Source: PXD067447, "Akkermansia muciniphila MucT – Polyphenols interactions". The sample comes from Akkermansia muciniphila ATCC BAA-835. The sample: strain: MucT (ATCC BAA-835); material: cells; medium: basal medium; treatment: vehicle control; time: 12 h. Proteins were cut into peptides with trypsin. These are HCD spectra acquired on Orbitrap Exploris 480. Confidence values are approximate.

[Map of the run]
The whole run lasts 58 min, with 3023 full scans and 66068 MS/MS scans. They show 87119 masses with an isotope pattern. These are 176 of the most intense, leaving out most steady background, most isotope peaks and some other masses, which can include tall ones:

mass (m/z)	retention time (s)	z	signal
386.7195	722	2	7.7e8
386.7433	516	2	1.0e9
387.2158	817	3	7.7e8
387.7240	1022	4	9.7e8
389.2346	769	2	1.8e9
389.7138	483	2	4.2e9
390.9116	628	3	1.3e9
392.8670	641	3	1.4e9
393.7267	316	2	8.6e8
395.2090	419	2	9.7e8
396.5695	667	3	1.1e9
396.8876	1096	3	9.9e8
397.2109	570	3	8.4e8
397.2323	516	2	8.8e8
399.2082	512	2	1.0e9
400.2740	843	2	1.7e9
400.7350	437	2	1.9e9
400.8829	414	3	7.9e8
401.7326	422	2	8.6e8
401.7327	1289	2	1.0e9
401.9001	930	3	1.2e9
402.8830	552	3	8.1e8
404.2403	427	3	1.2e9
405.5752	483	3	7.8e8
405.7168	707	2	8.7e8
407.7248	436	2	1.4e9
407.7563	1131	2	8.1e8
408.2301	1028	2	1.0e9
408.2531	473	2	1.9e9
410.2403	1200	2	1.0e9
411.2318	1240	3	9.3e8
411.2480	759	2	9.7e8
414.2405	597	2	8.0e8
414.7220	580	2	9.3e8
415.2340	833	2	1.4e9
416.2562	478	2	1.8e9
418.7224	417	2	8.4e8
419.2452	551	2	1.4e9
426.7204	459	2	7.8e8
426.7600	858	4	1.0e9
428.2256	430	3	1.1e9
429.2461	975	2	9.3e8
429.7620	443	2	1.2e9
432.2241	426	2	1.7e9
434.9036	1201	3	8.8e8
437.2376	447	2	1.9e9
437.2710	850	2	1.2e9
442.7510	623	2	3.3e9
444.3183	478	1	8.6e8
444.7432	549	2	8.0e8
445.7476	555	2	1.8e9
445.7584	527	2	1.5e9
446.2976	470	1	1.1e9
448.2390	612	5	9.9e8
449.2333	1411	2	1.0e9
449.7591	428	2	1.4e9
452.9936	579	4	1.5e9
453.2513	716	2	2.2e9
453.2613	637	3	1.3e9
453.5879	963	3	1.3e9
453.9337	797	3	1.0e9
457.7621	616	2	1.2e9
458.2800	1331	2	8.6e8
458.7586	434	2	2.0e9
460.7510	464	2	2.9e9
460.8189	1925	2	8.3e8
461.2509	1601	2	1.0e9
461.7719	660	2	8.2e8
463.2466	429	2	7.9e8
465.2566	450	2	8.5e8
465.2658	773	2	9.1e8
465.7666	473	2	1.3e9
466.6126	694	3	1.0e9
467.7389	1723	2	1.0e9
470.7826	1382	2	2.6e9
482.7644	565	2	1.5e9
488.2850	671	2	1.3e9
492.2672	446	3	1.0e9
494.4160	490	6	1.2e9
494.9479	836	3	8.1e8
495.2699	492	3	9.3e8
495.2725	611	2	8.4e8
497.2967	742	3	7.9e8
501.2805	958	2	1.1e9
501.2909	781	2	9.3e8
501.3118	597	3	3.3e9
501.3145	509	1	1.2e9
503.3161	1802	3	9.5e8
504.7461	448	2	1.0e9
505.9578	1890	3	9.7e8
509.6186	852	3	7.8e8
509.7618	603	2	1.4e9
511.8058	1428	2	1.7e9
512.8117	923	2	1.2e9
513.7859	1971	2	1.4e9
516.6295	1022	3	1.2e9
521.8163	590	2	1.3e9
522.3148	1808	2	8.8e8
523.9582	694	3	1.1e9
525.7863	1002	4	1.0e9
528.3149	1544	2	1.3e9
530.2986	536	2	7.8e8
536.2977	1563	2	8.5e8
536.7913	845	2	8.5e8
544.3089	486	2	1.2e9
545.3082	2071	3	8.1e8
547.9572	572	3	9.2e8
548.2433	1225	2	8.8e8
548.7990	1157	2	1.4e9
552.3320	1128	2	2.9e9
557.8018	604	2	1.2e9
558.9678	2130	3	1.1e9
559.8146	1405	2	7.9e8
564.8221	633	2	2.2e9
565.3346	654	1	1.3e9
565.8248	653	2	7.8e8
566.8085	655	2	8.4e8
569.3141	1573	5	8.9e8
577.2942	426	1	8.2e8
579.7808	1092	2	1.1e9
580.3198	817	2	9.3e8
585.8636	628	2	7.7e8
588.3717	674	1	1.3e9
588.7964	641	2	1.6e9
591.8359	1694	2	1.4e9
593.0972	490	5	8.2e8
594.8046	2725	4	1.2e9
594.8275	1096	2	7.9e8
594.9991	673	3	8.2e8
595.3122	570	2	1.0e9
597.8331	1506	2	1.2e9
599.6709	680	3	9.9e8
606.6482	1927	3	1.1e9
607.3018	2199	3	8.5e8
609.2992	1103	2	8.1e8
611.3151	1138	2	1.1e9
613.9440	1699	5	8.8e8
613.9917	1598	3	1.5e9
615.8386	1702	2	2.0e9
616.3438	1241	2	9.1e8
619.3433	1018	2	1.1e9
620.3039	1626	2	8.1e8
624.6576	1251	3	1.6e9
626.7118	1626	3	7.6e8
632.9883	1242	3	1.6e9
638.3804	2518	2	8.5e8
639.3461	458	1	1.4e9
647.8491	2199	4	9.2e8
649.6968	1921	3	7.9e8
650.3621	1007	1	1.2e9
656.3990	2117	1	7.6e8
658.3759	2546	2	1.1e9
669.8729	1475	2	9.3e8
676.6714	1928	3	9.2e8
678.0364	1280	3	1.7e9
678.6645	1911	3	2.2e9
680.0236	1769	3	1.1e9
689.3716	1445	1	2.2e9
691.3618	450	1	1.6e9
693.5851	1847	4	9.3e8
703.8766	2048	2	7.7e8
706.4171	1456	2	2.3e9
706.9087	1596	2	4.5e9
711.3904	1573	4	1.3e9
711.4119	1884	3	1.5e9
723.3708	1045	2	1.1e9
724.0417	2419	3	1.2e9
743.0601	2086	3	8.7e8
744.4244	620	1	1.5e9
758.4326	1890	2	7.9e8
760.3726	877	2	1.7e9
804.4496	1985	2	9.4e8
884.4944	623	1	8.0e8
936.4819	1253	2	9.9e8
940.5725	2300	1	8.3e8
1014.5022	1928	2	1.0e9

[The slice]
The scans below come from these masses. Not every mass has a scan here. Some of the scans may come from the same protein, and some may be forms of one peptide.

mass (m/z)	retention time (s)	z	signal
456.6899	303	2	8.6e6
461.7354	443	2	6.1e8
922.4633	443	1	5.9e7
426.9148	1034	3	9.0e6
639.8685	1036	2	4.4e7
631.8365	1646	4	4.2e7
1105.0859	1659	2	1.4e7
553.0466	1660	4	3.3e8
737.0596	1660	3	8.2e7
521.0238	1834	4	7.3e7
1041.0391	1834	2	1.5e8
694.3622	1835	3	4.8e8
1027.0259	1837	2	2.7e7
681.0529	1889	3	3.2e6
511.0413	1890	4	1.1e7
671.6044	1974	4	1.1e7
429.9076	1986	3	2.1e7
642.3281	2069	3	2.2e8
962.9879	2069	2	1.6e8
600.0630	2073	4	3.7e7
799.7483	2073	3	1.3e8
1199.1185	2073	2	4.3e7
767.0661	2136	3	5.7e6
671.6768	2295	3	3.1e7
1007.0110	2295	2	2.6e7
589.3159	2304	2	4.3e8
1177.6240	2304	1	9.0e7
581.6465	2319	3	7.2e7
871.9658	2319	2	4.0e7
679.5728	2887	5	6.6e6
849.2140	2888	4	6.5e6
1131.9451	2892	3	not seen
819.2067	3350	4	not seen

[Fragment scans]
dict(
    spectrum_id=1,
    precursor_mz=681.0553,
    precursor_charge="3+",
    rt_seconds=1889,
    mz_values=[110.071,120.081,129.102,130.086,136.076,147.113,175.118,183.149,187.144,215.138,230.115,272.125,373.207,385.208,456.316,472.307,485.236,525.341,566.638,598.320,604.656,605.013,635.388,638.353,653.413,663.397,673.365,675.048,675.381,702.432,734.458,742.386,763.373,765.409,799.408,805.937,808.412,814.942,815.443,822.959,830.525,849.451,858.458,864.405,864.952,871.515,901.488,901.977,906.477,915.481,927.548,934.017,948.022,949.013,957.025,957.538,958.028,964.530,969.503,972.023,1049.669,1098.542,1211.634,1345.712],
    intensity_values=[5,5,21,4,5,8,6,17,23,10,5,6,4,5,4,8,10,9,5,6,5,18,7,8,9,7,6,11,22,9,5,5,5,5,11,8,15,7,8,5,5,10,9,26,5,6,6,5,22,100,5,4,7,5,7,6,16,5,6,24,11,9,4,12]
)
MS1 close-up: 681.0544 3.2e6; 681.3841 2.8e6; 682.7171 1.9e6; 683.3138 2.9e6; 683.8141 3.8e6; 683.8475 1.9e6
Peptide candidates:
- LDALRAEAEELKNRLTAK (0.99)
Assigned peaks:
ion	m/z
y1-H2O	129.10
y1-NH3	130.09
y1	147.11
b7^2+	385.21
y8^2+	472.31
y16^3+	605.01
precursor-H2O^3+	675.05
precursor-NH3^3+	675.38
y6	702.43
y14-H2O^2+	805.94
y14^2+	814.94
y14^2+ isotope	815.44
y7	830.53
y15^2+	871.52
b17^2+	948.02
y17^2+	964.53
b9	969.50
b10	1098.54
b11	1211.63

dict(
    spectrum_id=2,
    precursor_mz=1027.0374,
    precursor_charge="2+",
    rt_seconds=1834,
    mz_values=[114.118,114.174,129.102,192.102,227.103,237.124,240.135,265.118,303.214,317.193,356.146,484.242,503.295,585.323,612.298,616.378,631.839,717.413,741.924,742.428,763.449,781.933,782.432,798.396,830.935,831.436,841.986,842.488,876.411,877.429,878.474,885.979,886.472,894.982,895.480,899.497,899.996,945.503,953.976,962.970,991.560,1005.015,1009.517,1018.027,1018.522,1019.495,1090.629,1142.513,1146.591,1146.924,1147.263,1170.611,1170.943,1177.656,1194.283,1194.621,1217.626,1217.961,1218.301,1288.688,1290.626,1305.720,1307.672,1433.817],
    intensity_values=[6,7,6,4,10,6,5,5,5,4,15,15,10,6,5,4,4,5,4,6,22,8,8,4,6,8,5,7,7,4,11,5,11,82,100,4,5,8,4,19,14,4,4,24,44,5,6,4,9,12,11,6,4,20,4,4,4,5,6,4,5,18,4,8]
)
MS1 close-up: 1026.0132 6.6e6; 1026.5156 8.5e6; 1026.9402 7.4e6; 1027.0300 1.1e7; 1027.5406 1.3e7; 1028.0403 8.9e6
Peptide candidates:
- YTPEEKQSVLDFIAERK (0.99)
Assigned peaks:
ion	m/z
y1-H2O	129.10
int PE	227.10
a2	237.12
b2	265.12
y2	303.21
int PEE	356.15
int PEEK	484.24
y4	503.30
int PEEKQ	612.30
y5	616.38
y12^2+	717.41
y6	763.45
y13^2+	781.93
y13^2+ isotope	782.43
b7	876.41
y7	878.47
y15-H2O^2+	885.98
y15-NH3^2+	886.47
y15^2+	894.98
y15^2+ isotope	895.48
y16^2+	945.50
b16^2+	953.98
y8	991.56
precursor-H2O^2+	1018.03
precursor-NH3^2+	1018.52
y9	1090.63
y10	1177.66
y11-NH3	1288.69
b11	1290.63
y11	1305.72
y12	1433.82

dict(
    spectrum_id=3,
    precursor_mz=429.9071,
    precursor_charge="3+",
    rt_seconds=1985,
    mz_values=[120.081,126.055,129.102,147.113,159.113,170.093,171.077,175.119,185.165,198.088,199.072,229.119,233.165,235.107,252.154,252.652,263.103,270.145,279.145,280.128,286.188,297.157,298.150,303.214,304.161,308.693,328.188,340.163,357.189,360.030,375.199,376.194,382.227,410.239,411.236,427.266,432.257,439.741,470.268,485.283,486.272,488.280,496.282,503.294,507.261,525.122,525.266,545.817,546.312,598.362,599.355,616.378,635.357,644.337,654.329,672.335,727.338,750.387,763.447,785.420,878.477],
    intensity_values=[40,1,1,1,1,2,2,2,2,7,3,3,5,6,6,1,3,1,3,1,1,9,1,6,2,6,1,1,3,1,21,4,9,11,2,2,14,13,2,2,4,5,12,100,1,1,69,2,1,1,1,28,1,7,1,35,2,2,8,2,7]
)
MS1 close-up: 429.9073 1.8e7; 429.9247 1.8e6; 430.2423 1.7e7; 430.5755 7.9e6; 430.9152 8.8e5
Relative to scan 2, this peptide measures about 765.36 Da lighter. Shared peaks include scan 2's y2, y4, y5, y6 and y7. Moved by the same mass: scan 2's b11 to 525.27 (b5 here).
Peptide candidates:
- QS[Dehydrated]VLDFIAERK (0.85)
Assigned peaks:
ion	m/z
immonium F	120.08
y1-H2O	129.10
y1	147.11
a2	170.09
b2	198.09
int LD	229.12
int DF-CO	235.11
y4^2+	252.15
int DF	263.10
b3-H2O	279.15
b3-NH3	280.13
y2-NH3	286.19
b3	297.16
y2	303.21
y5^2+	308.69
int VLD	328.19
int AER	357.19
y6^2+	382.23
b4	410.24
y3	432.26
y7^2+	439.74
y4-H2O	485.28
y4-NH3	486.27
y8^2+	496.28
y4	503.29
b5-H2O	507.26
b5	525.27
y9^2+	545.82
y5-H2O	598.36
y5-NH3	599.36
y5	616.38
a6	644.34
b6-H2O	654.33
b6	672.34
y6	763.45
b7	785.42
y7	878.48

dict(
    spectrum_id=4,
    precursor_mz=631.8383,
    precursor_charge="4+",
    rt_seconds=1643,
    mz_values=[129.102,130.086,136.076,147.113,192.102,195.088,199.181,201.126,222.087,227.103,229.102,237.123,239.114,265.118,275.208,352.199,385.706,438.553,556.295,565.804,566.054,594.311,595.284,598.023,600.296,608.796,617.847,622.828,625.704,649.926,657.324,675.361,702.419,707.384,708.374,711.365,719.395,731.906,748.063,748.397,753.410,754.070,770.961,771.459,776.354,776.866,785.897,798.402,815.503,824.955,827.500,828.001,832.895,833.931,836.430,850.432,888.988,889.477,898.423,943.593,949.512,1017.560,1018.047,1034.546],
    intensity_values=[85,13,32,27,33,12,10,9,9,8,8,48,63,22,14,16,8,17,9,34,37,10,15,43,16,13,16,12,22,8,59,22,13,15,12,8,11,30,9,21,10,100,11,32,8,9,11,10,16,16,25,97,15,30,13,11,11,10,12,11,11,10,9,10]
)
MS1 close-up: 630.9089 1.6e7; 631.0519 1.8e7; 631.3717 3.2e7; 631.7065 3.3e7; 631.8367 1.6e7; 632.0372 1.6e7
Peptide candidates:
- YTPEEKQSVLDFIAERKTQNK (0.90)
Assigned peaks:
ion	m/z
y1-H2O	129.10
y1-NH3	130.09
immonium Y	136.08
y1	147.11
a2	237.12
b2	265.12
y19^4+	565.80
y19^4+ isotope	566.05
y10^2+	617.85
y11^2+	675.36
y12^2+	731.91
y19^3+	754.07
y14^2+	824.96
y15^2+	888.99
y17^2+	1017.56

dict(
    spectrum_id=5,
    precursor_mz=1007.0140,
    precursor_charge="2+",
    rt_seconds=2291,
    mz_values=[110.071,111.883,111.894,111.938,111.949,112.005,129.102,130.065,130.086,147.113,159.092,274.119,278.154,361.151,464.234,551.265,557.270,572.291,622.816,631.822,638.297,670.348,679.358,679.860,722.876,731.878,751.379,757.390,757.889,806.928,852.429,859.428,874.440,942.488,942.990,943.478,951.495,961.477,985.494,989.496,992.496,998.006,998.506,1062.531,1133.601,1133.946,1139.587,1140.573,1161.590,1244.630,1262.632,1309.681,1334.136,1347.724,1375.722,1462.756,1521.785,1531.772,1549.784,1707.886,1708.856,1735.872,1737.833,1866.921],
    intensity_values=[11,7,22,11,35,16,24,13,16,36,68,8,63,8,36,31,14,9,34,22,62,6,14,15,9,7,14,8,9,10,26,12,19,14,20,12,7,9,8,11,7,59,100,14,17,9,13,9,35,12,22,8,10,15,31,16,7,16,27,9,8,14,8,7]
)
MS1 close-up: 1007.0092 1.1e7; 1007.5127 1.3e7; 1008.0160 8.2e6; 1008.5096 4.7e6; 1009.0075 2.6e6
Peptide candidates:
- EAAERFGISTVTISSWMK (0.99)
Assigned peaks:
ion	m/z
y1-H2O	129.10
y1-NH3	130.09
y1	147.11
immonium W	159.09
int SW	274.12
y2	278.15
int SSW	361.15
y3	464.23
y4	551.27
b5	557.27
b11-H2O^2+	572.29
b12-H2O^2+	622.82
b12^2+	631.82
y5	638.30
b13-H2O^2+	679.36
b13-NH3^2+	679.86
b14-H2O^2+	722.88
b14^2+	731.88
y6	751.38
y14^2+	806.93
y7	852.43
b16-H2O^2+	859.43
b8	874.44
y17^2+	942.49
y17^2+ isotope	942.99
y8	951.50
b9	961.48
precursor-H2O^2+	998.01
precursor-NH3^2+	998.51
b10	1062.53
a11	1133.60
y10	1139.59
b11	1161.59
b12-H2O	1244.63
b12	1262.63
y12	1309.68
a13	1347.72
b13	1375.72
b14	1462.76
a15	1521.79
b15-H2O	1531.77
b15	1549.78
b16	1735.87
b17	1866.92

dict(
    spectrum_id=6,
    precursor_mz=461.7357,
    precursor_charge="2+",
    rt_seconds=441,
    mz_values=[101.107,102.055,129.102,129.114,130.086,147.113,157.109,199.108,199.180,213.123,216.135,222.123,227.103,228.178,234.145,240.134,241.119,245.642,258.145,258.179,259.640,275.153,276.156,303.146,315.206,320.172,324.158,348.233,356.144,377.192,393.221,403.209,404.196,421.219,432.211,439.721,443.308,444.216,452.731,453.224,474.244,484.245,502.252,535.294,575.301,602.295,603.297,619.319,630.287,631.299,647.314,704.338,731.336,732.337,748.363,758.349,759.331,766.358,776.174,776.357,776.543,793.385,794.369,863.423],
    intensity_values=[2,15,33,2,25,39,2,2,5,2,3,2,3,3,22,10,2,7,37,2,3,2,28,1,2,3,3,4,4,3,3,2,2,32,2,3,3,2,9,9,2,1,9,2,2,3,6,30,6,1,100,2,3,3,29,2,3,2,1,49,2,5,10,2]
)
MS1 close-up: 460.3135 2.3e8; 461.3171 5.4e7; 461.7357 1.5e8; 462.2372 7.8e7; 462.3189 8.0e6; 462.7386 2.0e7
Peptide candidates:
- RYTPEEK (0.99)
Assigned peaks:
ion	m/z
immonium K	101.11
immonium E	102.06
y1-H2O	129.10
a1	129.11
y1-NH3	130.09
y1	147.11
int TP	199.11
int PE	227.10
y2-H2O	258.15
b4^2+	259.64
y2	276.16
b2-NH3	303.15
b2	320.17
b5^2+	324.16
int PEE	356.14
a3	393.22
b3-H2O	403.21
b3-NH3	404.20
b3	421.22
precursor-H2O^2+	452.73
precursor-NH3^2+	453.22
y4	502.25
y5	603.30
a5	619.32
b5-NH3	630.29
b5	647.31
a6	748.36
b6-H2O	758.35
b6-NH3	759.33
y6	766.36
b6	776.36

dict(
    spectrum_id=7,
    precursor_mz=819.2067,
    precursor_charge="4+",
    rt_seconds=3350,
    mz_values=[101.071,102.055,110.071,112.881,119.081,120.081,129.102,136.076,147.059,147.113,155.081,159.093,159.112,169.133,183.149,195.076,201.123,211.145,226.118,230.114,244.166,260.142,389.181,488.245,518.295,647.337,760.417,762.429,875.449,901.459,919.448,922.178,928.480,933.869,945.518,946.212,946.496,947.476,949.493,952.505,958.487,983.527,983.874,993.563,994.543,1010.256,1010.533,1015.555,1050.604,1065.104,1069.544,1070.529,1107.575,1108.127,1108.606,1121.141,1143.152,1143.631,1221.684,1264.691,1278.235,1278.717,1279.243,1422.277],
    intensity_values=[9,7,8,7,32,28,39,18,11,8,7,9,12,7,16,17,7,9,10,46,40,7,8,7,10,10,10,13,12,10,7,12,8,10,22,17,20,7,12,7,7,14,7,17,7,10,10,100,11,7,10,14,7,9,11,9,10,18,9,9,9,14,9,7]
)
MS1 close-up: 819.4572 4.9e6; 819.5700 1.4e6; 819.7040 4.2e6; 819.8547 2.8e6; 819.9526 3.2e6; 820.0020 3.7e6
Peptide candidates:
- TQPLAAAQPADLRRLAAVLEEIADLEAQTAK (0.90)
Assigned peaks:
ion	m/z
immonium Q	101.07
immonium E	102.06
y1-H2O	129.10
y1	147.11
y2-NH3	201.12
b2	230.11
y5	518.30
y6	647.34
y7	760.42
y8	875.45
y9-H2O	928.48
y27^3+	945.52
y9	946.50
b10	949.49
y29^3+	1015.56
b21^2+	1108.13

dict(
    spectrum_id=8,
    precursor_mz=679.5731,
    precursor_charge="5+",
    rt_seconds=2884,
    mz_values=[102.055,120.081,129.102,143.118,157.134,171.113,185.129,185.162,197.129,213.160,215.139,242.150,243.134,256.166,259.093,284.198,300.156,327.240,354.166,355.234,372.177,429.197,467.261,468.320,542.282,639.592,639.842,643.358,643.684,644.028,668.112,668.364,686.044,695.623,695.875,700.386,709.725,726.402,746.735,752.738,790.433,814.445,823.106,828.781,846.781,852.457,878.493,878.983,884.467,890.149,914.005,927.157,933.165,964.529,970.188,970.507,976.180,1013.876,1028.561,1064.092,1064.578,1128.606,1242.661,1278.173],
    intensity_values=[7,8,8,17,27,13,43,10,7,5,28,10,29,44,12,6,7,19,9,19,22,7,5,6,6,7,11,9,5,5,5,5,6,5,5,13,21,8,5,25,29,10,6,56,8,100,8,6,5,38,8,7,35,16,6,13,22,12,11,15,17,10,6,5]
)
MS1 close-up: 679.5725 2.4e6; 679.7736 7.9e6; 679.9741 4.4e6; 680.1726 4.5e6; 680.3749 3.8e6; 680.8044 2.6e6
Peptide candidates:
- LAAVLEEIADLEAQTAKLDALRAEAEELKNR (0.99)
Assigned peaks:
ion	m/z
immonium E	102.06
int AV-CO	143.12
a2	157.13
int AV	171.11
b2	185.13
int VL	213.16
int LE-CO	215.14
int AAV	242.15
int LE	243.13
b3	256.17
int EE	259.09
int AVL	284.20
int IAD	300.16
a4	327.24
int LEE-H2O	354.17
b4	355.23
int LEE	372.18
int EIAD	429.20
y12^3+	467.26
b5	468.32
y17^3+	643.36
y18^3+	686.04
y12^2+	700.39
y19^3+	709.73
b7	726.40
y20^3+	752.74
y21^3+	790.43
y14^2+	814.45
y22^3+	828.78
y23^3+	852.46
y15^2+	878.49
y24^3+	890.15
y16^2+	914.01
y25^3+	933.17
y17^2+	964.53
y8-H2O	970.51
y26^3+	976.18
y27^3+	1013.88
y18^2+	1028.56
y19^2+	1064.09
y20^2+	1128.61
y22^2+	1242.66
y23^2+	1278.17

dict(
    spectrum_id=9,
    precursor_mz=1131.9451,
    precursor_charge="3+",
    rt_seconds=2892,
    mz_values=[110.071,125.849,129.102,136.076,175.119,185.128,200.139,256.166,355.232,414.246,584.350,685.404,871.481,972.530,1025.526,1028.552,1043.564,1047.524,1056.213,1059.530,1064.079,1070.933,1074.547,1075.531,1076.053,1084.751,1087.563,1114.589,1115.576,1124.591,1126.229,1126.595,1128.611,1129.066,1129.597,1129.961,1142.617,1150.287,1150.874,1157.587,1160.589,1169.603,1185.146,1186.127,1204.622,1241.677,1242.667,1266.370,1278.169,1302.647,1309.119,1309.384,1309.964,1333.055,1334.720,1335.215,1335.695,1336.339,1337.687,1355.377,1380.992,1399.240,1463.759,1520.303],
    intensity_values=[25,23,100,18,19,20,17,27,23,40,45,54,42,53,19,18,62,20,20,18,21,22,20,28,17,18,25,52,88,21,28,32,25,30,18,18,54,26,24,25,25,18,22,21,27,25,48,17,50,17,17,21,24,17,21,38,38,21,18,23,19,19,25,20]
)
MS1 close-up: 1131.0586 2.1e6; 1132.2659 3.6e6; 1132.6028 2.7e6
The same neutral mass as scan 8, in a different charge state and at about the same time. Recurring here: that scan's b2, b3, b4, y18^2+, y19^2+, y20^2+, y22^2+ and y23^2+.
Peptide candidates:
- LAAVLEEIADLEAQTAKLDALRAEAEELKNR (0.90)
Assigned peaks:
ion	m/z
y1	175.12
b2	185.13
b3	256.17
b4	355.23
y18^2+	1028.55
y19^2+	1064.08
y20^2+	1128.61
y21^2+	1185.15
y22^2+	1242.67
y23^2+	1278.17
y24^2+	1334.72
y24^2+ isotope	1335.22
y25^2+	1399.24
y26^2+	1463.76
y27^2+	1520.30

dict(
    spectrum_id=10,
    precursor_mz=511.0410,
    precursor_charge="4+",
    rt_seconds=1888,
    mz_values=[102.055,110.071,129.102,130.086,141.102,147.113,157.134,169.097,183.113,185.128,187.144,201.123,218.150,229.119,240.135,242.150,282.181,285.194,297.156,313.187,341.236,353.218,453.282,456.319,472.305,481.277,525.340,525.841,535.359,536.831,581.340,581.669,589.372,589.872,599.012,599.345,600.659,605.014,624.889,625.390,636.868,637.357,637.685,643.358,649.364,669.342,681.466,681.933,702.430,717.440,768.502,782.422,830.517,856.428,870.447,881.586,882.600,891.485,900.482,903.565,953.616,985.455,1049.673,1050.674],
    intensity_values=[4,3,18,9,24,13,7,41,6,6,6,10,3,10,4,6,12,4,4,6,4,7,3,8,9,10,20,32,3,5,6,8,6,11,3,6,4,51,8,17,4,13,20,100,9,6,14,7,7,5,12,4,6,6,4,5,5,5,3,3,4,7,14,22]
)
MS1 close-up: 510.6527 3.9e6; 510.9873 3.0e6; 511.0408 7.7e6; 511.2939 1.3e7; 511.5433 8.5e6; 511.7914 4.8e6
The same neutral mass as scan 1, at another charge and at about the same time. Shared peaks include that scan's y1, y6, y7, y8^2+ and y16^3+.
Peptide candidates:
- LDALRAEAEELKNRLTAK (0.99)
Assigned peaks:
ion	m/z
immonium E	102.06
y1-H2O	129.10
y1-NH3	130.09
y1	147.11
a2	201.12
y2	218.15
b2	229.12
y8^2+	472.31
y9^2+	536.83
y15^3+	581.34
y15^3+ isotope	581.67
y16^3+	605.01
y11^2+	636.87
y17^3+	643.36
y6	702.43
y7	830.52

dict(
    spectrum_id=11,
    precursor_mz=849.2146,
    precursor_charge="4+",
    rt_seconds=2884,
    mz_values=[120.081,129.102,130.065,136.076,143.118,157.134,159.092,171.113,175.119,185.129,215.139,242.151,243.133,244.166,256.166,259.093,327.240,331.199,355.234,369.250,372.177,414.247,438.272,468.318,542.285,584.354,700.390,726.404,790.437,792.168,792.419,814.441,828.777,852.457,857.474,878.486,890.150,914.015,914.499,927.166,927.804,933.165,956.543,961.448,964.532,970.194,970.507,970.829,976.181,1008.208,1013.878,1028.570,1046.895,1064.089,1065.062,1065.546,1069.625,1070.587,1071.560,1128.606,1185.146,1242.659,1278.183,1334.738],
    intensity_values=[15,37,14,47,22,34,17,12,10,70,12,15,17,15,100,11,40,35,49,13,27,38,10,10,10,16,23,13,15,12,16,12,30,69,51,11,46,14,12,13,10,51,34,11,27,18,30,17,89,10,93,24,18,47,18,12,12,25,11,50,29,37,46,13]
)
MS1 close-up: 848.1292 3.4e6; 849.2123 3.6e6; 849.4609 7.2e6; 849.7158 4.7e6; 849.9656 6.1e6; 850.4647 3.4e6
The same neutral mass as scan 8, in a different charge state and at about the same time. The peaks in common include that scan's y22^2+, y22^3+, y23^2+, y23^3+, y24^3+, y25^3+, y26^3+ and y27^3+.
Peptide candidates:
- LAAVLEEIADLEAQTAKLDALRAEAEELKNR (0.99)
Assigned peaks:
ion	m/z
int AV-CO	143.12
a2	157.13
int AV	171.11
y1	175.12
b2	185.13
int LE-CO	215.14
int AAV	242.15
int LE	243.13
b3	256.17
int EE	259.09
a4	327.24
b4	355.23
int LEE	372.18
b5	468.32
y12^2+	700.39
b7	726.40
y21^3+	790.44
y14^2+	814.44
y22^3+	828.78
y23^3+	852.46
y15^2+	878.49
y24^3+	890.15
y16^2+	914.02
y25^3+	933.17
y17^2+	964.53
y8-H2O	970.51
y26^3+	976.18
y27^3+	1013.88
y18^2+	1028.57
y28^3+	1046.90
y19^2+	1064.09
y29^3+	1070.59
y20^2+	1128.61
y21^2+	1185.15
y22^2+	1242.66
y23^2+	1278.18
y24^2+	1334.74
Probable co-eluting peptide: ALALSLAESPECAGYLVGENILSPK (3+, m/z 849.12): y2 244.17, y3 331.20, b4 369.25, y8 857.47, y9 956.54, y10 1069.63

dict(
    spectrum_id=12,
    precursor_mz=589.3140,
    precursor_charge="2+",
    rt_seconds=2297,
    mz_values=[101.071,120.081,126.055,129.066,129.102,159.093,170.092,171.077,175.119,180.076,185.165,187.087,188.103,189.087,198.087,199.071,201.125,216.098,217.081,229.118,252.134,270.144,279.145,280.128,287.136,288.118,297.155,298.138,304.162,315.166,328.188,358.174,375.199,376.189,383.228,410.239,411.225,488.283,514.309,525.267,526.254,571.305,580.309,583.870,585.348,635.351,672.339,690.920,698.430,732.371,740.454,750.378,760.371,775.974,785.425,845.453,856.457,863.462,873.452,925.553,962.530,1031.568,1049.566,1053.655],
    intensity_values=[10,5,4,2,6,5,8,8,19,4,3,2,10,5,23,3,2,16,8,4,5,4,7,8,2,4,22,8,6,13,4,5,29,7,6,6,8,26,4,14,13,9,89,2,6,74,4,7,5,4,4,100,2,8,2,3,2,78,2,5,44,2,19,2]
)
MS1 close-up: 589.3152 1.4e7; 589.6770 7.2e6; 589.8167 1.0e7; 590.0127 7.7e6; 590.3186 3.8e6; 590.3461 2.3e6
Peptide candidates:
- QSVLDFIAER (0.99)
Assigned peaks:
ion	m/z
a1	101.07
immonium F	120.08
y1	175.12
a2	188.10
b2-H2O	198.09
b2-NH3	199.07
int LD-CO	201.13
b2	216.10
int LD	229.12
y2-NH3	287.14
b3-H2O	297.16
b3-NH3	298.14
y2	304.16
b3	315.17
int VLD	328.19
y3-NH3	358.17
y3	375.20
int LDF	376.19
b4-H2O	410.24
b4-NH3	411.23
y4	488.28
b5-H2O	525.27
b5-NH3	526.25
precursor-H2O^2+	580.31
y5	635.35
b6-H2O	672.34
y6-H2O	732.37
y6	750.38
b7-H2O	785.43
y7-H2O	845.45
b8-H2O	856.46
y7	863.46
y8	962.53
y9	1049.57
Probable co-eluting peptide: SEAVDVLKNILAGKGPR (3+, m/z 589.68): b2 217.08, b3 288.12, y5 514.31, y6 585.35, y7 698.43, y9 925.55, y10 1053.66

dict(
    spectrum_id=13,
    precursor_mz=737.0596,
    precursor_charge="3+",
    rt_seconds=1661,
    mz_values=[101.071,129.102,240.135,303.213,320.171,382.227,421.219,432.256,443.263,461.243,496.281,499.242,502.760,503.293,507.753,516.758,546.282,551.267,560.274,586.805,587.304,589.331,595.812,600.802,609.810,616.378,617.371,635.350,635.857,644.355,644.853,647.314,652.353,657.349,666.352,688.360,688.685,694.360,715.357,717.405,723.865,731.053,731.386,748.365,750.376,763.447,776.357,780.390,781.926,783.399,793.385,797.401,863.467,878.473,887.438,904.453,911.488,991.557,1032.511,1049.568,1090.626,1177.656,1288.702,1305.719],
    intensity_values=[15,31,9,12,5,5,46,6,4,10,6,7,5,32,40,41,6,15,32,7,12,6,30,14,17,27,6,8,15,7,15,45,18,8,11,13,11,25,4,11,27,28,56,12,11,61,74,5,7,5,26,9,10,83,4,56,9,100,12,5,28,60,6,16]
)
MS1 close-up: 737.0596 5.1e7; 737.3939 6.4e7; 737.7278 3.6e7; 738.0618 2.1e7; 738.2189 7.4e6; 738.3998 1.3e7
Compared with scan 2, this peptide measures about 156.10 Da heavier. Shared peaks include that scan's y6, y7, y8, y9, y10, y11, y12^2+ and y13^2+. Shifted by that mass: scan 2's b2 to 421.22 (b3 here), b7 to 1032.51 (b8 here).
Peptide candidates:
- RYTPEEKQSVLDFIAERK (0.99)
Assigned peaks:
ion	m/z
immonium Q	101.07
y1-H2O	129.10
y2	303.21
b2	320.17
y6^2+	382.23
b3	421.22
y3	432.26
int KQSV	443.26
y8^2+	496.28
y4	503.29
b8-H2O^2+	507.75
b8^2+	516.76
b9-H2O^2+	551.27
b9^2+	560.27
y10^2+	589.33
b10-H2O^2+	600.80
b10^2+	609.81
y5	616.38
y11-H2O^2+	644.36
y11-NH3^2+	644.85
b5	647.31
b11-H2O^2+	657.35
b11^2+	666.35
b12-NH3^2+	715.36
y12^2+	717.41
b12^2+	723.87
precursor-H2O^3+	731.05
precursor-NH3^3+	731.39
a6	748.37
y6	763.45
b6	776.36
y13^2+	781.93
b13^2+	797.40
y7	878.47
b7	904.45
y8	991.56
b8	1032.51
y9	1090.63
y10	1177.66
y11	1305.72

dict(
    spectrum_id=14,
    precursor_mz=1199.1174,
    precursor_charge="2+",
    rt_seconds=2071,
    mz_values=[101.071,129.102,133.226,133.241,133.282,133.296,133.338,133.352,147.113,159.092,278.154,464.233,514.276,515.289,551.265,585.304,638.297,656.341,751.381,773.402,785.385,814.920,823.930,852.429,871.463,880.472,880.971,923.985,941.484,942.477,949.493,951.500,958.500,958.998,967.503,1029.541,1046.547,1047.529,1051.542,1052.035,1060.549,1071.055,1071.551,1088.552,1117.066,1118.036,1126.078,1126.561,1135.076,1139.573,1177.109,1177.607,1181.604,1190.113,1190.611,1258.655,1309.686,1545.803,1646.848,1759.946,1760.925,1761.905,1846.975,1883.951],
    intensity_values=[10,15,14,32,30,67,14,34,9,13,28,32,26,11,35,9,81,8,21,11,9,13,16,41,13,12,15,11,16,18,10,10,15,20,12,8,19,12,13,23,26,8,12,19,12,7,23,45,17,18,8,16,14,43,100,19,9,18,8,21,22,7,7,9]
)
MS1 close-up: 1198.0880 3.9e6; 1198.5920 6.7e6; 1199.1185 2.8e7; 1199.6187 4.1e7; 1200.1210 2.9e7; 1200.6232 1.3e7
Compared with scan 5, the neutral mass is about 384.21 Da heavier. The peaks in common include scan 5's y4, y5, y6, y7, y8, y10, y12 and y17^2+. Moved by the same mass, divided by the ion's charge: scan 5's b5 to 941.48 (b9 here), b8 to 1258.66 (b12 here), b11 to 1545.80 (b15 here), b12 to 1646.85 (b16 here), b12^2+ to 823.93 (b16^2+ here).
Peptide candidates:
- GAQKEAAERFGISTVTISSWMK (0.99)
Assigned peaks:
ion	m/z
a2	101.07
y1-H2O	129.10
y1	147.11
immonium W	159.09
y2	278.15
y3	464.23
y4	551.27
b6	585.30
y5	638.30
b7	656.34
y6	751.38
b15^2+	773.40
b8	785.39
b16-H2O^2+	814.92
b16^2+	823.93
y7	852.43
y15^2+	871.46
b17^2+	880.47
b17^2+ isotope	880.97
b18^2+	923.99
b9	941.48
y17^2+	942.48
y8	951.50
b19-H2O^2+	958.50
b19-NH3^2+	959.00
b19^2+	967.50
b20-H2O^2+	1051.54
b20-NH3^2+	1052.04
b20^2+	1060.55
y19^2+	1071.06
y19^2+ isotope	1071.55
b10	1088.55
b21-H2O^2+	1117.07
b21^2+	1126.08
y20-NH3^2+	1126.56
y20^2+	1135.08
y10	1139.57
precursor-H2O^2+	1190.11
precursor-NH3^2+	1190.61
b12	1258.66
y12	1309.69
b15	1545.80
b16	1646.85
b17	1759.95
b18	1846.98
y17	1883.95

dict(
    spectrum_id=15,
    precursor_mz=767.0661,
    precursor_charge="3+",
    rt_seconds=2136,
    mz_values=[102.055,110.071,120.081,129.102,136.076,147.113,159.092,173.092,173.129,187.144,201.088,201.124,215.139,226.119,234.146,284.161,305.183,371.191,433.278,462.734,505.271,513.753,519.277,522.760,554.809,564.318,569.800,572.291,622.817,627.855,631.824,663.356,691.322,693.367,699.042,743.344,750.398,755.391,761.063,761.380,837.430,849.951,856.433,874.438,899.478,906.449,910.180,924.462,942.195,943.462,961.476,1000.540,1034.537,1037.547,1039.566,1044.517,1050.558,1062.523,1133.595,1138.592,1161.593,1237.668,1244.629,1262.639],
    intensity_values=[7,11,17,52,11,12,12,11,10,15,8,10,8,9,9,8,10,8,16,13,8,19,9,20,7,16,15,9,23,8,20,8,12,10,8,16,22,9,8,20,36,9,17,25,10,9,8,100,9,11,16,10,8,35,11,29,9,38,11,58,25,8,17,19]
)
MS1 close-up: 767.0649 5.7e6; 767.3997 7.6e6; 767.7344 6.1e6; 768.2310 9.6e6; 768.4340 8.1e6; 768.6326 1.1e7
Against scan 5, this peptide measures about 286.16 Da heavier. Recurring here: scan 5's b8, b9, b10, b11, b12, b12^2+ and y1. Moved by the same mass: scan 5's y2 to 564.32 (y5 here), y3 to 750.40 (y6 here), y4 to 837.43 (y7 here), y5 to 924.46 (y8 here), y6 to 1037.55 (y9 here).
Peptide candidates:
- EAAERFGISTVTISSWMKASK (0.99)
Assigned peaks:
ion	m/z
a1	102.06
immonium F	120.08
y1-H2O	129.10
y1	147.11
immonium W	159.09
a2	173.09
int IS-CO	173.13
int TI-CO	187.14
b2	201.09
int IS	201.12
int TI	215.14
y2	234.15
y3	305.18
y4	433.28
y8^2+	462.73
y9^2+	519.28
b10-H2O^2+	522.76
y5	564.32
y10^2+	569.80
b11-H2O^2+	572.29
b12-H2O^2+	622.82
b12^2+	631.82
b7-H2O	743.34
y6	750.40
precursor-H2O^3+	761.06
y7	837.43
b8-H2O	856.43
b8	874.44
y8-H2O	906.45
y8	924.46
b9-H2O	943.46
b9	961.48
y9	1037.55
b10-H2O	1044.52
b10	1062.52
a11	1133.60
y10	1138.59
b11	1161.59
y11	1237.67
b12-H2O	1244.63
b12	1262.64

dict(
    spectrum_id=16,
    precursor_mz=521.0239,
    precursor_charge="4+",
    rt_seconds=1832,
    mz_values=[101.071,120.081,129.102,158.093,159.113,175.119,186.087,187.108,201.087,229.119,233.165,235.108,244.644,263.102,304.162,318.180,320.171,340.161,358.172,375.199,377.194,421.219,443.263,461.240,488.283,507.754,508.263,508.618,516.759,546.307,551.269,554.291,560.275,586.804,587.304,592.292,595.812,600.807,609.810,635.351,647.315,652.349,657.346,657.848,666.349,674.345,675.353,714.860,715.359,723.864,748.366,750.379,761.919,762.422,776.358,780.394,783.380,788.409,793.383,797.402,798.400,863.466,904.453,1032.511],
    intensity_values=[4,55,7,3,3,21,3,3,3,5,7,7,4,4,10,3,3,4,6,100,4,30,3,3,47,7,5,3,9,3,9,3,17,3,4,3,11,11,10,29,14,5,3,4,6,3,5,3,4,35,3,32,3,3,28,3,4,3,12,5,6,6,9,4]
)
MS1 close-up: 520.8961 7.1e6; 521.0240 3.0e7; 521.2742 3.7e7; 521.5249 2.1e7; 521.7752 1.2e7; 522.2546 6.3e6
Against scan 13, this peptide measures about 128.09 Da lighter. Recurring here: scan 13's b7, b8, b8^2+, b9^2+, b10^2+, b11^2+, b12^2+ and b13^2+. Shifted by that mass: that scan's y2 to 175.12 (y1 here), y3 to 304.16 (y2 here), y4 to 375.20 (y3 here), y5 to 488.28 (y4 here), y6 to 635.35 (y5 here).
Peptide candidates:
- RYTPEEKQSVLDFIAER (0.99)
Assigned peaks:
ion	m/z
immonium Q	101.07
immonium F	120.08
y1-NH3	158.09
int SV-CO	159.11
y1	175.12
int SV	187.11
int AE	201.09
int LD	229.12
int DF-CO	235.11
y4^2+	244.64
int DF	263.10
y2	304.16
y5^2+	318.18
b2	320.17
y3-NH3	358.17
y3	375.20
b3	421.22
int KQSV	443.26
int FIAE	461.24
y4	488.28
b8-H2O^2+	507.75
b8^2+	516.76
b9-H2O^2+	551.27
y14^3+	554.29
b9^2+	560.28
b10-H2O^2+	600.81
b10^2+	609.81
y5	635.35
b5	647.32
b11-H2O^2+	657.35
b11-H2O^2+ isotope	657.85
b11^2+	666.35
b12-H2O^2+	714.86
b12-NH3^2+	715.36
b12^2+	723.86
a6	748.37
y6	750.38
b6	776.36
b13^2+	797.40
y7	863.47
b7	904.45
b8	1032.51

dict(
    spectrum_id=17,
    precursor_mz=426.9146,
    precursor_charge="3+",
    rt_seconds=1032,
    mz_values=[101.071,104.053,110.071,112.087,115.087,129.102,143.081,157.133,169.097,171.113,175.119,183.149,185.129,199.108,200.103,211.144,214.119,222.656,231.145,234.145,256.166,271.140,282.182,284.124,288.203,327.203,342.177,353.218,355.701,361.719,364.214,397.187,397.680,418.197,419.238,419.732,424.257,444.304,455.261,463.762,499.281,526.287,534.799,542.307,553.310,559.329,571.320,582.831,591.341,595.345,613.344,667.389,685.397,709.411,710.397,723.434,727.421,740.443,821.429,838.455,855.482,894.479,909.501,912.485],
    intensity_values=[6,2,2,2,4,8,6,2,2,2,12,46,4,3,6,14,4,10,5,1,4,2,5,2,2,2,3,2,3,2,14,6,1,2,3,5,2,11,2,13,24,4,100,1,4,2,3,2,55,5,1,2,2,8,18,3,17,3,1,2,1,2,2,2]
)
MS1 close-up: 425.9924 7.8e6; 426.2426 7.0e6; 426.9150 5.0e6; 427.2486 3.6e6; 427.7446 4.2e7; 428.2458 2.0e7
Peptide candidates:
- PLAAAQPADLRR (0.99)
Assigned peaks:
ion	m/z
immonium Q	101.07
immonium R-NH3	112.09
int AA-CO	115.09
int AA	143.08
int LA-CO	157.13
int PA	169.10
y1	175.12
a2	183.15
int LA	185.13
int AQ	200.10
b2	211.14
int AAA	214.12
y3^2+	222.66
int LAA	256.17
int AAQ	271.14
b3	282.18
int PAD	284.12
int LAAA	327.20
int AAAQ	342.18
b4	353.22
y6-NH3^2+	355.70
y6^2+	364.21
y7-H2O^2+	419.24
y7-NH3^2+	419.73
b5	424.26
y3	444.30
y8^2+	463.76
y9^2+	499.28
y10-NH3^2+	526.29
y10^2+	534.80
y4-NH3	542.31
int PADLR	553.31
y4	559.33
y11-NH3^2+	582.83
y11^2+	591.34
y5-NH3	613.34
y6-H2O	709.41
y6-NH3	710.40
y6	727.42
y7-NH3	838.46
y7	855.48

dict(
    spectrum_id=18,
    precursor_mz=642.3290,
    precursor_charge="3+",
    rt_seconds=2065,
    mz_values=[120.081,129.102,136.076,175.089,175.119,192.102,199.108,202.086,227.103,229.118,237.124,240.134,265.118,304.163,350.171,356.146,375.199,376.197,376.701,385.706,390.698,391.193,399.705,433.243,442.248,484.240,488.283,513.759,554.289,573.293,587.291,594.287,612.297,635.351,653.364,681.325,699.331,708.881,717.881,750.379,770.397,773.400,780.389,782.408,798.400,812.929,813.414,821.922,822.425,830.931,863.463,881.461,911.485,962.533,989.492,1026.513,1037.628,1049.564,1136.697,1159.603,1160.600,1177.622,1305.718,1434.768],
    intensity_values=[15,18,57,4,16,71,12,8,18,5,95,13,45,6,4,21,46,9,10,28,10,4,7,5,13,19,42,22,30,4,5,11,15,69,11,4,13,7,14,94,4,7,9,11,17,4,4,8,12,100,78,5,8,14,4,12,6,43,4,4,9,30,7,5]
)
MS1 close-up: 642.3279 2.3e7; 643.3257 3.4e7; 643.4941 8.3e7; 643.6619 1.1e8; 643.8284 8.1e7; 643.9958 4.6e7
Relative to scan 2, this peptide measures about 128.10 Da lighter. Shared peaks include scan 2's b2. Moved by the same mass: that scan's y2 to 175.12 (y1 here), y4 to 375.20 (y3 here), y5 to 488.28 (y4 here), y6 to 635.35 (y5 here), y7 to 750.38 (y6 here).
Peptide candidates:
- YTPEEKQSVLDFIAER (0.99)
Assigned peaks:
ion	m/z
immonium F	120.08
immonium Y	136.08
y1	175.12
int TP	199.11
int PE	227.10
int LD	229.12
a2	237.12
b2	265.12
y2	304.16
int PEE	356.15
y3	375.20
int PEEK	484.24
y4	488.28
y14^3+	554.29
int PEEKQ	612.30
y5	635.35
y11^2+	653.36
int PEEKQS	699.33
y12-H2O^2+	708.88
y12^2+	717.88
y6	750.38
y13-H2O^2+	773.40
y13^2+	782.41
y14-H2O^2+	821.92
y14-NH3^2+	822.43
y14^2+	830.93
y7	863.46
y15^2+	881.46
y8	962.53
y9	1049.56
y10-H2O	1159.60
y10-NH3	1160.60
y10	1177.62
y11	1305.72
y12	1434.77

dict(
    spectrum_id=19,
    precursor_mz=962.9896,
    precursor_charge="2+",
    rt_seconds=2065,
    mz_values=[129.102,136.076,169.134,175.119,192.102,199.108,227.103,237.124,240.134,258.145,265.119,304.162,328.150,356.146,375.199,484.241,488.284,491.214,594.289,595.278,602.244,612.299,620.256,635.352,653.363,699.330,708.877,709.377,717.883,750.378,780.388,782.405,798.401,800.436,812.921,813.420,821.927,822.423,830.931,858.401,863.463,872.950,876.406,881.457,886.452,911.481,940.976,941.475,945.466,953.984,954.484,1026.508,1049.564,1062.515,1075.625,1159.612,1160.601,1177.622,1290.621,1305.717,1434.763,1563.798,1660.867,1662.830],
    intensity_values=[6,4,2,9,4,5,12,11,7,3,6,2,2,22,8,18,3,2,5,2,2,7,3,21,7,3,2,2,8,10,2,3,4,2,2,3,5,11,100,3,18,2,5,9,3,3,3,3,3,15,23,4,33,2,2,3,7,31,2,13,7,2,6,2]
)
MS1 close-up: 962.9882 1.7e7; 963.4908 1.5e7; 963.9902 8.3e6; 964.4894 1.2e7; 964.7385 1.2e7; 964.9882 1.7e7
The same neutral mass as scan 18, at another charge and at about the same time. The peaks in common include scan 18's y10, y11, y11^2+, y12, y12^2+, y13^2+, y14^2+ and y15^2+.
Peptide candidates:
- YTPEEKQSVLDFIAER (0.99)
Assigned peaks:
ion	m/z
immonium Y	136.08
y1	175.12
int TP	199.11
int PE	227.10
a2	237.12
int EK-H2O	240.13
int EK	258.15
b2	265.12
y2	304.16
int TPE	328.15
int PEE	356.15
y3	375.20
int PEEK	484.24
y4	488.28
b4	491.21
b5-H2O	602.24
int PEEKQ	612.30
b5	620.26
y5	635.35
y11^2+	653.36
int PEEKQS	699.33
y12-H2O^2+	708.88
y12-NH3^2+	709.38
y12^2+	717.88
y6	750.38
y13^2+	782.41
y14-H2O^2+	821.93
y14-NH3^2+	822.42
y14^2+	830.93
b7-H2O	858.40
y7	863.46
y15-NH3^2+	872.95
b7	876.41
y15^2+	881.46
precursor-H2O^2+	953.98
precursor-H2O^2+ isotope	954.48
y9	1049.56
b9	1062.52
y10-H2O	1159.61
y10-NH3	1160.60
y10	1177.62
b11	1290.62
y11	1305.72
y12	1434.76
y13	1563.80
y14	1660.87

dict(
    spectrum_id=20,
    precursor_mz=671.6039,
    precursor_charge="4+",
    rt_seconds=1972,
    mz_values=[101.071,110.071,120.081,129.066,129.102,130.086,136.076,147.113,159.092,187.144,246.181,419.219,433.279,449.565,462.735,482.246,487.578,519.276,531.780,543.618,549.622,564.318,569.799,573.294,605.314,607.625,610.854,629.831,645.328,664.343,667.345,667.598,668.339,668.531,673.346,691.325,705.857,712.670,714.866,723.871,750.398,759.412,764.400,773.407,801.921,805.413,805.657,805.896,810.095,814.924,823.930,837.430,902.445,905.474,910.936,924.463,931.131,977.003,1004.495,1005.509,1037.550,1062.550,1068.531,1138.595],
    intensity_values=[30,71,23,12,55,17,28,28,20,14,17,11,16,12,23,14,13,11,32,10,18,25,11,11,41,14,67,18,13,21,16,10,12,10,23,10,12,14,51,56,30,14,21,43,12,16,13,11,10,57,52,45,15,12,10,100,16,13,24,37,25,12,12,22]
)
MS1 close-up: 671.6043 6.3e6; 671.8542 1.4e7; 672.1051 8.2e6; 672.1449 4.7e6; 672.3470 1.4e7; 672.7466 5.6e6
Compared with scan 14, the neutral mass is about 286.17 Da heavier. Recurring here: scan 14's b15^2+, b16^2+ and y1. Shifted by that mass: scan 14's y2 to 564.32 (y5 here), y3 to 750.40 (y6 here), y4 to 837.43 (y7 here), y5 to 924.46 (y8 here), y6 to 1037.55 (y9 here).
Peptide candidates:
- GAQKEAAERFGISTVTISSWMKASK (0.99)
Assigned peaks:
ion	m/z
a2	101.07
immonium F	120.08
b2	129.07
y1-H2O	129.10
y1-NH3	130.09
y1	147.11
immonium W	159.09
y7^2+	419.22
y4	433.28
y8^2+	462.74
y9^2+	519.28
b16^3+	549.62
y5	564.32
y10^2+	569.80
b11^2+	573.29
b12^2+	629.83
b13-H2O^2+	664.34
precursor-NH3^4+	667.35
precursor-NH3^4+ isotope	667.60
b13^2+	673.35
b14-H2O^2+	714.87
b14^2+	723.87
y6	750.40
b15-H2O^2+	764.40
b15^2+	773.41
b16-H2O^2+	814.92
b16^2+	823.93
y7	837.43
y8	924.46
y9	1037.55
y10	1138.60

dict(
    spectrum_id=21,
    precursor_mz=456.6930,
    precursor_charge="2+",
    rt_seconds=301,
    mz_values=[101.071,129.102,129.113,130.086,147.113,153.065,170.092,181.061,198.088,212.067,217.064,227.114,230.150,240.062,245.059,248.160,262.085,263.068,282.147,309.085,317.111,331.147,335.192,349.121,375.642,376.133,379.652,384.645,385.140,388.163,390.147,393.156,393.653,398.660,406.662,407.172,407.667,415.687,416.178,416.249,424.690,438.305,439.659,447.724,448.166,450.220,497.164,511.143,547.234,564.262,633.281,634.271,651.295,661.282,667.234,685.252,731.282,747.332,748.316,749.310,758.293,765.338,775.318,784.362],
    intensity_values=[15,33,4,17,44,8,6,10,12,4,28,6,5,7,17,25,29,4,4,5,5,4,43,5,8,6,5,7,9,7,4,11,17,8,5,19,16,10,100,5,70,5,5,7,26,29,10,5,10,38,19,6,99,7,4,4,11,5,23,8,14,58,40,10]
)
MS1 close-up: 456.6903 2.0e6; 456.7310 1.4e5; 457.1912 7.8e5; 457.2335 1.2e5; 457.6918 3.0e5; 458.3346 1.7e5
Peptide candidates:
- M[Oxidation]NSNDSTK (0.99)
Assigned peaks:
ion	m/z
y1-H2O	129.10
y1-NH3	130.09
y1	147.11
b2-CH4SO	198.09
y2-H2O	230.15
b2-NH3	245.06
y2	248.16
b2	262.09
int SND	317.11
y3	335.19
b3	349.12
precursor-CH4SO^2+	424.69
y4	450.22
y5-NH3	547.23
y5	564.26
y6-H2O	633.28
y6-NH3	634.27
y6	651.30
y7-H2O	747.33
y7-NH3	748.32
y7	765.34

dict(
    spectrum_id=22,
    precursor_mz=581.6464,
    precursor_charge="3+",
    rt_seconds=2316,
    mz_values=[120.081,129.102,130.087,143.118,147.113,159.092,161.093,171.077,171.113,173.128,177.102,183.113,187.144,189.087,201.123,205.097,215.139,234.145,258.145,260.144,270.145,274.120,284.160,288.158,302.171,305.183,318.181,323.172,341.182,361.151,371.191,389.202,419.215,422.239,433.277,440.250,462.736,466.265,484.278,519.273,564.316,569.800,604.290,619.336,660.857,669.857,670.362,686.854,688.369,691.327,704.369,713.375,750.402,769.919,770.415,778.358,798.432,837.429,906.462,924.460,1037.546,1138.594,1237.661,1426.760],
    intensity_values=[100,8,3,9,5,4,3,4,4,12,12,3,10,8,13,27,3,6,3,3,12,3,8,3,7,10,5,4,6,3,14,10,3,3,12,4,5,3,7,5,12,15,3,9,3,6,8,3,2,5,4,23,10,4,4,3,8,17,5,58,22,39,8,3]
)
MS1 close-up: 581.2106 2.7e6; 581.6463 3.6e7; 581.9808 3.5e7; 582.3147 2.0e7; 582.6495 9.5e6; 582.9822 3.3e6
Relative to scan 15, the neutral mass is about 556.26 Da lighter. Shared peaks include that scan's y7, y8, y8^2+, y9, y9^2+, y10, y10^2+ and y11. Moved by the same mass: that scan's b8 to 318.18 (b3 here).
Peptide candidates:
- FGISTVTISSWMKASK (0.99)
Assigned peaks:
ion	m/z
immonium F	120.08
y1-H2O	129.10
y1-NH3	130.09
int GI-CO	143.12
y1	147.11
immonium W	159.09
int ST-CO	161.09
int ST-H2O	171.08
int GI	171.11
int IS-CO	173.13
a2	177.10
int IS-H2O	183.11
int TI-CO	187.14
int ST	189.09
int IS	201.12
b2	205.10
int TI	215.14
y2	234.15
int GIS	258.15
int MK	260.14
int SW	274.12
int IST-H2O	284.16
y3-NH3	288.16
int IST	302.17
y3	305.18
b3	318.18
int SSW	361.15
int STVT	389.20
y7^2+	419.22
y4	433.28
y8^2+	462.74
y9^2+	519.27
y5	564.32
y10^2+	569.80
y11^2+	619.34
y12-H2O^2+	660.86
y12^2+	669.86
y12^2+ isotope	670.36
b7-H2O	688.37
y13-H2O^2+	704.37
y13^2+	713.38
y6	750.40
y14^2+	769.92
y14^2+ isotope	770.42
y15^2+	798.43
y7	837.43
y8	924.46
y9	1037.55
y10	1138.59
y11	1237.66

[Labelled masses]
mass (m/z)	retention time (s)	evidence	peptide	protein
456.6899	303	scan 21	M[Oxidation]NSNDSTK	Transposase IS3/IS911 family protein (B2ULS7)
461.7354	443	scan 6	RYTPEEK	Transposase IS3/IS911 family protein (B2ULS7)
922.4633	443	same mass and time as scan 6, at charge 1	RYTPEEK	Transposase IS3/IS911 family protein (B2ULS7)
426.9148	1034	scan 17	PLAAAQPADLRR	Transposase IS3/IS911 family protein (B2ULS7)
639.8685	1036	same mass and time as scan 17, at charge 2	PLAAAQPADLRR	Transposase IS3/IS911 family protein (B2ULS7)
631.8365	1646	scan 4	YTPEEKQSVLDFIAERKTQNK	Transposase IS3/IS911 family protein (B2ULS7)
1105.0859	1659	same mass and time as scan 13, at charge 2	RYTPEEKQSVLDFIAERK	Transposase IS3/IS911 family protein (B2ULS7)
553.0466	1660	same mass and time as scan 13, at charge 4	RYTPEEKQSVLDFIAERK	Transposase IS3/IS911 family protein (B2ULS7)
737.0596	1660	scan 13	RYTPEEKQSVLDFIAERK	Transposase IS3/IS911 family protein (B2ULS7)
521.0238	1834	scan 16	RYTPEEKQSVLDFIAER	Transposase IS3/IS911 family protein (B2ULS7)
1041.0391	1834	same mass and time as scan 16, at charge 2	RYTPEEKQSVLDFIAER	Transposase IS3/IS911 family protein (B2ULS7)
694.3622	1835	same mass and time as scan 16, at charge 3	RYTPEEKQSVLDFIAER	Transposase IS3/IS911 family protein (B2ULS7)
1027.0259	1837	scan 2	YTPEEKQSVLDFIAERK	Transposase IS3/IS911 family protein (B2ULS7)
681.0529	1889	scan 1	LDALRAEAEELKNRLTAK	Transposase IS3/IS911 family protein (B2ULS7)
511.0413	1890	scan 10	LDALRAEAEELKNRLTAK	Transposase IS3/IS911 family protein (B2ULS7)
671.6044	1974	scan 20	GAQKEAAERFGISTVTISSWMKASK	Transposase IS3/IS911 family protein (B2ULS7)
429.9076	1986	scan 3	QS[Dehydrated]VLDFIAERK	Transposase IS3/IS911 family protein (B2ULS7)
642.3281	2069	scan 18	YTPEEKQSVLDFIAER	Transposase IS3/IS911 family protein (B2ULS7)
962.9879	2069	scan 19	YTPEEKQSVLDFIAER	Transposase IS3/IS911 family protein (B2ULS7)
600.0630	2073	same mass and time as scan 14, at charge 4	GAQKEAAERFGISTVTISSWMK	Transposase IS3/IS911 family protein (B2ULS7)
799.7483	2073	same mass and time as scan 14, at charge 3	GAQKEAAERFGISTVTISSWMK	Transposase IS3/IS911 family protein (B2ULS7)
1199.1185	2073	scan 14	GAQKEAAERFGISTVTISSWMK	Transposase IS3/IS911 family protein (B2ULS7)
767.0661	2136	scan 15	EAAERFGISTVTISSWMKASK	Transposase IS3/IS911 family protein (B2ULS7)
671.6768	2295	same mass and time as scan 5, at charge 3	EAAERFGISTVTISSWMK	Transposase IS3/IS911 family protein (B2ULS7)
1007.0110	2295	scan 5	EAAERFGISTVTISSWMK	Transposase IS3/IS911 family protein (B2ULS7)
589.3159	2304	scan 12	QSVLDFIAER	Transposase IS3/IS911 family protein (B2ULS7)
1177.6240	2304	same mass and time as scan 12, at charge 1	QSVLDFIAER	Transposase IS3/IS911 family protein (B2ULS7)
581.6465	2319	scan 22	FGISTVTISSWMKASK	Transposase IS3/IS911 family protein (B2ULS7)
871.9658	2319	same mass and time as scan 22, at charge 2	FGISTVTISSWMKASK	Transposase IS3/IS911 family protein (B2ULS7)
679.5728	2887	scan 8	LAAVLEEIADLEAQTAKLDALRAEAEELKNR	Transposase IS3/IS911 family protein (B2ULS7)
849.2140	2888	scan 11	LAAVLEEIADLEAQTAKLDALRAEAEELKNR	Transposase IS3/IS911 family protein (B2ULS7)
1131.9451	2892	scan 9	LAAVLEEIADLEAQTAKLDALRAEAEELKNR	Transposase IS3/IS911 family protein (B2ULS7)
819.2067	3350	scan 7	TQPLAAAQPADLRRLAAVLEEIADLEAQTAK	Transposase IS3/IS911 family protein (B2ULS7)

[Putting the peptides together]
- Scans 1, 2, 3, 4, 5, 6, 7, 8, 9, 10, 11, 12, 13, 14, 15, 16, 17, 18, 19, 20, 21 and 22: 18 peptides of Transposase IS3/IS911 family protein (Amuc_0127, B2ULS7). These scans cover residues 1-8, 12-33, 35-59 and 76-124 of its 126 residues.